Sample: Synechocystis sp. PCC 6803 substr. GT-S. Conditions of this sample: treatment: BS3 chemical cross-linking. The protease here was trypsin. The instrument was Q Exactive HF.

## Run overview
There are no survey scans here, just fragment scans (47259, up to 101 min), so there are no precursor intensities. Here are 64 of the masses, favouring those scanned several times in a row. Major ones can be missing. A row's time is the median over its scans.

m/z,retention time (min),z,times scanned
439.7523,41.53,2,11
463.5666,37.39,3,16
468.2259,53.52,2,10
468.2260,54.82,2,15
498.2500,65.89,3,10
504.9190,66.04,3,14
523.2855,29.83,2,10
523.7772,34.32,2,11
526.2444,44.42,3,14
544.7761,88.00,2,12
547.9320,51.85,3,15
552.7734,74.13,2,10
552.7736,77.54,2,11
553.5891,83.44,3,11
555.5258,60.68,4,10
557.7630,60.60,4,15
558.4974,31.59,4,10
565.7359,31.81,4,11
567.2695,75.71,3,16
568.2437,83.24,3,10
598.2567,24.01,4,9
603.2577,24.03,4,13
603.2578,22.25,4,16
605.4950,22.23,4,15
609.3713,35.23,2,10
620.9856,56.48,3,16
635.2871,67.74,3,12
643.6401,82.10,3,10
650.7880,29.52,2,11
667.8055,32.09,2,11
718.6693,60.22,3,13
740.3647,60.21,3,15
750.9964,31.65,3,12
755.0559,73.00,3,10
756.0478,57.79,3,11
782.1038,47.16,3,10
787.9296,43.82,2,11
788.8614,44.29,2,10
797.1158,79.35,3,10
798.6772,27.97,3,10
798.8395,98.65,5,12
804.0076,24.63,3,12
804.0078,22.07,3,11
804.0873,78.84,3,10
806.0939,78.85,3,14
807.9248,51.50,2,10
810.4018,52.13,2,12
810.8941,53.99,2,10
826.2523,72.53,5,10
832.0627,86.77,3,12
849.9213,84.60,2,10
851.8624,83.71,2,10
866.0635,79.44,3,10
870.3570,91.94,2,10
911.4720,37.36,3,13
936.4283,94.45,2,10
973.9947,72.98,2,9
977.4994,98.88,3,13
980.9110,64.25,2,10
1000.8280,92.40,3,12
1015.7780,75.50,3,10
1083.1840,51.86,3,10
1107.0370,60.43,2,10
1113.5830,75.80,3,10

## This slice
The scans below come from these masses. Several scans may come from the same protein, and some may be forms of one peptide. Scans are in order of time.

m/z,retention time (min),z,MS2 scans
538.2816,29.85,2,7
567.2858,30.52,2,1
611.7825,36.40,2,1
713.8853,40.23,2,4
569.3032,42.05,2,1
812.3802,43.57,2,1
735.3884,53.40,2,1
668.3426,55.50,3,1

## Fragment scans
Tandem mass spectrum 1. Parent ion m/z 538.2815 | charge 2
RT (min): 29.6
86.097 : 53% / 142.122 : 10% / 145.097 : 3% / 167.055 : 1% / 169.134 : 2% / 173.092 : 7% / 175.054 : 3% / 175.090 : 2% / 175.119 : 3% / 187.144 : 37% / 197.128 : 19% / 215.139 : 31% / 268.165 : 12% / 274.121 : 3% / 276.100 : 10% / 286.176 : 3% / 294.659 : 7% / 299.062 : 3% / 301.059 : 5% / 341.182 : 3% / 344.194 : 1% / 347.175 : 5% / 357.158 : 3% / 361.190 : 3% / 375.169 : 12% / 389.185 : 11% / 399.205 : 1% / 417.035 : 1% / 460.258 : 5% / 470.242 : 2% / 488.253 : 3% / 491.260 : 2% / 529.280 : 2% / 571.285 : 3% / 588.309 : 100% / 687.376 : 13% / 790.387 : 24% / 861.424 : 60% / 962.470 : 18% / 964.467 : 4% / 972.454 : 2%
Best match: ITACVPSQTR (99%)
From: Phycobilisome 7.8 kDa linker polypeptide, allophycocyanin-associated, core (apcC, Q01950)
Assignments:
ion	m/z
immonium L/I	86.097
int TA-CO	145.097
int TA	173.092
int AC	175.054
y1	175.119
a2	187.144
b2-H2O	197.128
b2	215.139
b3-H2O	268.165
int ACV	274.121
int TAC	276.100
b3	286.176
y5^2	294.659
y6^2	344.194
a4	361.190
int TACV	375.169
b4	389.185
a5	460.258
b5-H2O	470.242
b5	488.253
y4	491.260
p-H2O^2	529.280
y5-NH3	571.285
y5	588.309
y6	687.376
y7	790.387
y8	861.424
y9	962.470

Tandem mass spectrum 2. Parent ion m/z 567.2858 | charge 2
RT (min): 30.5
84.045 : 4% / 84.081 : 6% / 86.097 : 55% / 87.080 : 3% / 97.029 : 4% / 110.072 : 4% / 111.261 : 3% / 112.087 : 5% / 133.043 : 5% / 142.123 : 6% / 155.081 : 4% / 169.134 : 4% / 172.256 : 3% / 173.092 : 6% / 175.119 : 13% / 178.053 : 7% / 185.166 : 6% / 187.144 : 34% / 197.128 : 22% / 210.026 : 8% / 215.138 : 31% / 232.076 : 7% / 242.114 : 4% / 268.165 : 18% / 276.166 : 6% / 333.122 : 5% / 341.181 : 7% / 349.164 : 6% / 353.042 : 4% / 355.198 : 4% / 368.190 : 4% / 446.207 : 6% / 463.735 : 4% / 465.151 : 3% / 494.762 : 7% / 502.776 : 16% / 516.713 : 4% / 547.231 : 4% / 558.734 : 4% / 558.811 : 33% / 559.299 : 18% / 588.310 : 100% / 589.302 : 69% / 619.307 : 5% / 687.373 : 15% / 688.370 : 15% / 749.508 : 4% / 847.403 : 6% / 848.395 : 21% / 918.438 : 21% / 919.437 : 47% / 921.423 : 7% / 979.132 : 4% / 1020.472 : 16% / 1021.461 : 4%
Against scan 1, the neutral mass is about 58.01 Da heavier. Shared peaks include scan 1's b2 and y1. Shifted by that mass: that scan's y7 to 848.395, y8 to 919.437, y9 to 1020.472.
Best match: ITAC[Carbamidomethyl]VPSQ[Deamidated]TR (90%)
From: Phycobilisome 7.8 kDa linker polypeptide, allophycocyanin-associated, core (apcC, Q01950)
Assignments:
ion	m/z
immonium L/I	86.097
immonium R-NH3	112.087
immonium C(cam)	133.043
int TA-H2O	155.081
int TA	173.092
y1	175.119
a2	187.144
b2-H2O	197.128
b2	215.138
int AC[Carbamidomethyl]	232.076
b3-H2O	268.165
y2	276.166
int TAC[Carbamidomethyl]	333.122
b4	446.207
y5	589.302
y6	688.370
y7	848.395
y8	919.437
y9	1020.472

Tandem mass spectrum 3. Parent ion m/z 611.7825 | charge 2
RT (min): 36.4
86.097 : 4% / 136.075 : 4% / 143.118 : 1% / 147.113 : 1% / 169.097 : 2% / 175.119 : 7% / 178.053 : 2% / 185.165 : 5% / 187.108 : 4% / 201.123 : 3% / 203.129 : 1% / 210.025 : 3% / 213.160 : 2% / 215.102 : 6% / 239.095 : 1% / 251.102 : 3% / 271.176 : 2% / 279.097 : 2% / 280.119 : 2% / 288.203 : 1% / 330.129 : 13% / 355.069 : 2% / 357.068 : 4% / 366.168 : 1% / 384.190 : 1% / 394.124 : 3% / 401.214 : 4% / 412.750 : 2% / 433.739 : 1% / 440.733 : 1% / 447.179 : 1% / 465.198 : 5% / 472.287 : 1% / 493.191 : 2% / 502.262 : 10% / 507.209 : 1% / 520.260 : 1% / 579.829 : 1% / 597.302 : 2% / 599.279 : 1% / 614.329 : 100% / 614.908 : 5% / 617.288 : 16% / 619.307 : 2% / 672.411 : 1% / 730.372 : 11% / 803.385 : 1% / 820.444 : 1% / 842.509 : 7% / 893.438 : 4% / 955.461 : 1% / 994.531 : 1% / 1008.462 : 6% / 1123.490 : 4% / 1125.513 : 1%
Best match: VDDYIDTPER (99%)
From: Elongation factor Tu (tuf, P74227)
Assignments:
ion	m/z
immonium L/I	86.097
immonium Y	136.075
y1	175.119
a2	187.108
b2	215.102
b3	330.129
y3-NH3	384.190
int DDY	394.124
y3	401.214
a4	465.198
b4	493.191
y4	502.262
int DDYI	507.209
y5-H2O	599.279
y5	617.288
y6	730.372
y7	893.438
y8	1008.462
y9	1123.490

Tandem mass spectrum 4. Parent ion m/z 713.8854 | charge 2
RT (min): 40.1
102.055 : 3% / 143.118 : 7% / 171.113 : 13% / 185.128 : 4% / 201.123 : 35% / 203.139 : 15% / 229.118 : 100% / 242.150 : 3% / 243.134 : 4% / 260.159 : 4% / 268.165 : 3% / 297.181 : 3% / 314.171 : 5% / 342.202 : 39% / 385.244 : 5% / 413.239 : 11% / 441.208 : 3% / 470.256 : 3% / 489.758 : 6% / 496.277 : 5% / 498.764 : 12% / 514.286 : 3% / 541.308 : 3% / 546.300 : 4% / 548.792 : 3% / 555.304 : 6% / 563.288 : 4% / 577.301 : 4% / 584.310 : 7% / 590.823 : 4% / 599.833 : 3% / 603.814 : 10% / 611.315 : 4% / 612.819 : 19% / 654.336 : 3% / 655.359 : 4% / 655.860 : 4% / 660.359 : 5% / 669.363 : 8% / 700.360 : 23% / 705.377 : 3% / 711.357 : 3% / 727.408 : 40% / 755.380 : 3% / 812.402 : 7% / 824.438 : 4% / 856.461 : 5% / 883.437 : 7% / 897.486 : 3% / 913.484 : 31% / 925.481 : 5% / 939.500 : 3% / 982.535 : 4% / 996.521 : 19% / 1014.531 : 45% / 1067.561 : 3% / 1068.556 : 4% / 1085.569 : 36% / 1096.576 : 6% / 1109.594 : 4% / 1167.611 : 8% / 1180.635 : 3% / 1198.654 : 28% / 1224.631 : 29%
Best match: VELATGRPGTNAGLA (99%)
From: Phycobilisome 7.8 kDa linker polypeptide, allophycocyanin-associated, core (apcC, Q01950)
Assignments:
ion	m/z
immonium E	102.055
int GL-CO	143.118
int GL	171.113
y2-H2O	185.128
a2	201.123
y2	203.139
b2	229.118
y3-H2O	242.150
int EL	243.134
y3	260.159
int ELA	314.171
b3	342.202
a4	385.244
b4	413.239
int PGTNA	441.208
b5-H2O	496.277
y11-H2O^2	498.764
b5	514.286
b11^2	548.792
b12^2	584.310
y13-H2O^2	590.823
y13^2	599.833
b13-H2O^2	603.814
b13^2	612.819
b14-H2O^2	660.359
b14^2	669.363
y8	700.360
p-NH3^2	705.377
b7	727.408
y9	856.461
y10	913.484
b10	982.535
y11-H2O	996.521
y11	1014.531
y12-H2O	1067.561
y12-H2O+i	1068.556
y12	1085.569
b11	1096.576
b12	1167.611
y13-H2O	1180.635
y13	1198.654
b13	1224.631

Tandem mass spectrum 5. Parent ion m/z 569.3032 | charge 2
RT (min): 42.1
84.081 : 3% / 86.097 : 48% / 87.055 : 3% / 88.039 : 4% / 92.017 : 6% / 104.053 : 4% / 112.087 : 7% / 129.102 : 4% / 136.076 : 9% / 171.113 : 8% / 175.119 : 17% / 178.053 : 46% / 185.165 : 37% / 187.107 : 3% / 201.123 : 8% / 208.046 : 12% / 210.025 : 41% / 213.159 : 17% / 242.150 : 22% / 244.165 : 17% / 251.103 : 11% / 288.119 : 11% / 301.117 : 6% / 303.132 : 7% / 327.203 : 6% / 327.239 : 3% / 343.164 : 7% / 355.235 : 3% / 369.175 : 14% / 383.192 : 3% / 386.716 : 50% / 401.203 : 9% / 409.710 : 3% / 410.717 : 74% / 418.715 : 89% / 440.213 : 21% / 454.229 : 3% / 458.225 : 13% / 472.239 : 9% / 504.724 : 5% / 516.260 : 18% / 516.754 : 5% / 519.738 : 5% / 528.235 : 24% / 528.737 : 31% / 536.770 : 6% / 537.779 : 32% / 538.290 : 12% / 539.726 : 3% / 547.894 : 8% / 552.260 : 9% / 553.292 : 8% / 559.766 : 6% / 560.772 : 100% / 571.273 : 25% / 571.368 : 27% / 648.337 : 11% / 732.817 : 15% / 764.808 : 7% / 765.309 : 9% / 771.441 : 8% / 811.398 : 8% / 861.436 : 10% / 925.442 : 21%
Best match: VLNYSM[Oxidation]GLPK (90%)
From: NAD(P)H-quinone oxidoreductase subunit M (ndhM, P74338)
Assignments:
ion	m/z
immonium K-NH3	84.081
immonium L/I	86.097
immonium N	87.055
immonium M	104.053
y1-H2O	129.102
immonium Y	136.076
a2	185.165
b2	213.159
y2	244.165
b3	327.203
y6	648.337
y7	811.398
y8	925.442

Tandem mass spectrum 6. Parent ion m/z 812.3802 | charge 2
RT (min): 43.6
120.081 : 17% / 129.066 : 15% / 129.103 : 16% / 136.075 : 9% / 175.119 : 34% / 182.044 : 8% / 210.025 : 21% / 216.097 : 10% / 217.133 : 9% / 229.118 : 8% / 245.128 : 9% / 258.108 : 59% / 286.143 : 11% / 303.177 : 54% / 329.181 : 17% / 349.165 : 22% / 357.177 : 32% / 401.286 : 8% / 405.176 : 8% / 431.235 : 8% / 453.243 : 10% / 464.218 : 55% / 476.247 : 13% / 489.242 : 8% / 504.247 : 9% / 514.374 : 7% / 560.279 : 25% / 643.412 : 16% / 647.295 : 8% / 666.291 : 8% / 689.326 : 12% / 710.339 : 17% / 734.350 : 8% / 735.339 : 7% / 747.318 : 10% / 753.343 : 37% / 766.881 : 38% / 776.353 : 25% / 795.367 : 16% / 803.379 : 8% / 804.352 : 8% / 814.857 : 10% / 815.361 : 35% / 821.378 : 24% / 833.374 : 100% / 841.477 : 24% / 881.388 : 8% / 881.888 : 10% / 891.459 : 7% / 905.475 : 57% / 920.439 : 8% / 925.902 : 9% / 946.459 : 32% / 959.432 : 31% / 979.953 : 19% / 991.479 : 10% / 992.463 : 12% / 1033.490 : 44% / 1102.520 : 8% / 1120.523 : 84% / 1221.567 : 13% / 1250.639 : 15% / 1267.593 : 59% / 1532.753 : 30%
Best match: AGEVFSSLGSEEQQR (99%)
From: Slr1768 protein (slr1768, P73049)
Assignments:
ion	m/z
immonium F	120.081
b2	129.066
y1	175.119
int EV	229.118
b3	258.108
y2	303.177
a4	329.181
b4	357.177
y3	431.235
a5	476.247
b5	504.247
y4	560.279
y5	689.326
y6	776.353
p-H2O^2	803.379
y7-H2O	815.361
y7	833.374
y8	946.459
y9	1033.490
y10-H2O	1102.520
y10	1120.523
y11	1267.593

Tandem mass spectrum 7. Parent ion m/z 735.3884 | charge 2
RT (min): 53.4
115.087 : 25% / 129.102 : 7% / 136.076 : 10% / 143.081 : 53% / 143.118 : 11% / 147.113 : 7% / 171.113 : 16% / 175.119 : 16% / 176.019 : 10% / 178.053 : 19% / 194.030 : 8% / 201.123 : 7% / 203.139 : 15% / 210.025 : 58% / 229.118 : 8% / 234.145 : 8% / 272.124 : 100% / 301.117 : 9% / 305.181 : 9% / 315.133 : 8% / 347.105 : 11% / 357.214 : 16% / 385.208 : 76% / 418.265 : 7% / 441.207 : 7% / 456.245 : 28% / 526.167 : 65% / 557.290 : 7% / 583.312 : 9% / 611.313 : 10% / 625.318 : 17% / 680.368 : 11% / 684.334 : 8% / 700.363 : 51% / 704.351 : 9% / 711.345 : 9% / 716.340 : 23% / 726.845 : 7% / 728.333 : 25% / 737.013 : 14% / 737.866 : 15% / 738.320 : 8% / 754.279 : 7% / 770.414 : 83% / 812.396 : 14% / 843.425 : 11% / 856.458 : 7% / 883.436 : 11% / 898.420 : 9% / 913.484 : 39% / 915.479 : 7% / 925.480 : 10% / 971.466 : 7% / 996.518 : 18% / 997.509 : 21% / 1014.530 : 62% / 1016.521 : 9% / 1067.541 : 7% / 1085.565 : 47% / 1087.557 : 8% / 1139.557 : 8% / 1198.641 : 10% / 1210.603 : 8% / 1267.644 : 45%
Against scan 4, the neutral mass is about 43.01 Da heavier. The peaks in common include that scan's y2, y8, y9, y10, y11, y12 and y13. Moved by the same mass: scan 4's b2 to 272.124, b3 to 385.208, b4 to 456.245, b5 to 557.290, b7 to 770.414.
Best match: [Carbamyl]-VELATGRPGTNAGLA (90%)
From: Phycobilisome 7.8 kDa linker polypeptide, allophycocyanin-associated, core (apcC, Q01950)
Assignments:
ion	m/z
a1	115.087
b1	143.081
int GL-CO	143.118
int GL	171.113
y2	203.139
b2	272.124
a3	357.214
b3	385.208
int PGTNA	441.207
b4	456.245
b5	557.290
b13-H2O^2	625.318
y8	700.363
b7	770.414
y9	856.458
y10	913.484
y11-H2O	996.518
y11-NH3	997.509
y11	1014.530
y12	1085.565
y13	1198.641
b13	1267.644

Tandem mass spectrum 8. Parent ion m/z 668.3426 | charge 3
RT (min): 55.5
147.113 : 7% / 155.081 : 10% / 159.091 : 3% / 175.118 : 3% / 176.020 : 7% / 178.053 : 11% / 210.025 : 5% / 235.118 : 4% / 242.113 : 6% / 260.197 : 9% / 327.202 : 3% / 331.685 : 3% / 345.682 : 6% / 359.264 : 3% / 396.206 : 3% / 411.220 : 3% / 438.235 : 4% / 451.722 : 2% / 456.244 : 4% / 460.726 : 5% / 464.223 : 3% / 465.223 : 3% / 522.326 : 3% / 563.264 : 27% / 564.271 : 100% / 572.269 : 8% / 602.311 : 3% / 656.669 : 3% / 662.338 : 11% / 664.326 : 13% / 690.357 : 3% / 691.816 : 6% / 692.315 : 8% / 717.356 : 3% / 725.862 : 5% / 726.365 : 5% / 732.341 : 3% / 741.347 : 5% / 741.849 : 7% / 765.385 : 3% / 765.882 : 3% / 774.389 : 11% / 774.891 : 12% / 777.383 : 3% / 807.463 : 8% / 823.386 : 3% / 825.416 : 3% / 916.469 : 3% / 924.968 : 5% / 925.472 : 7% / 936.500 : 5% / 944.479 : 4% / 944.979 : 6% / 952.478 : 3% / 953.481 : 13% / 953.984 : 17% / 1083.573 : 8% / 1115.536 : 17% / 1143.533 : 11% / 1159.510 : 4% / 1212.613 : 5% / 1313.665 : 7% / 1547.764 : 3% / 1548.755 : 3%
Best match: PGSITPHTEFEGEVYVLK (99%)
From: Elongation factor Tu (tuf, P74227)
Assignments:
ion	m/z
y1	147.113
b2	155.081
b3	242.113
y2	260.197
b7^2	345.682
y3	359.264
b8^2	396.206
b5-H2O	438.235
b9-H2O^2	451.722
b5	456.244
b9^2	460.726
y4	522.326
p-H2O^3	662.338
b7	690.357
b13^2	691.816
b13^2+i	692.315
y12-NH3^2	717.356
y12^2	725.862
y12^2+i	726.365
b14-H2O^2	732.341
b14^2	741.347
b14^2+i	741.849
y13-H2O^2	765.385
y13-NH3^2	765.882
y13^2	774.389
y13^2+i	774.891
y7	807.463
y16-NH3^2	916.469
y16^2	924.968
y16^2+i	925.472
y8	936.500
y17-H2O^2	944.479
y17-NH3^2	944.979
y17^2	953.481
y17^2+i	953.984
y9	1083.573
y10	1212.613
y11	1313.665
y13	1547.764
y13+i	1548.755

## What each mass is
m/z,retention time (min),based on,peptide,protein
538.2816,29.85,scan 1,ITACVPSQTR,apcC
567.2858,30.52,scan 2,ITAC[Carbamidomethyl]VPSQ[Deamidated]TR,apcC
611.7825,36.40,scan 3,VDDYIDTPER,tuf
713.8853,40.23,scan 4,VELATGRPGTNAGLA,apcC
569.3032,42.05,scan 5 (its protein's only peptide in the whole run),VLNYSM[Oxidation]GLPK,ndhM (rests on one peptide)
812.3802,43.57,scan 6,AGEVFSSLGSEEQQR,Slr1768 protein (P73049)
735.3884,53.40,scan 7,[Carbamyl]-VELATGRPGTNAGLA,apcC
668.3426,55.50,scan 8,PGSITPHTEFEGEVYVLK,tuf

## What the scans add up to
- Scans 1, 2, 4 and 7: 2 peptides of Phycobilisome 7.8 kDa linker polypeptide, allophycocyanin-associated, core (apcC, Q01950). These scans cover residues 6-15 and 53-67 of its 67 residues.
- Scans 3 and 8: 2 peptides of Elongation factor Tu (tuf, P74227). These scans cover residues 196-205 and 296-313 of its 399 residues.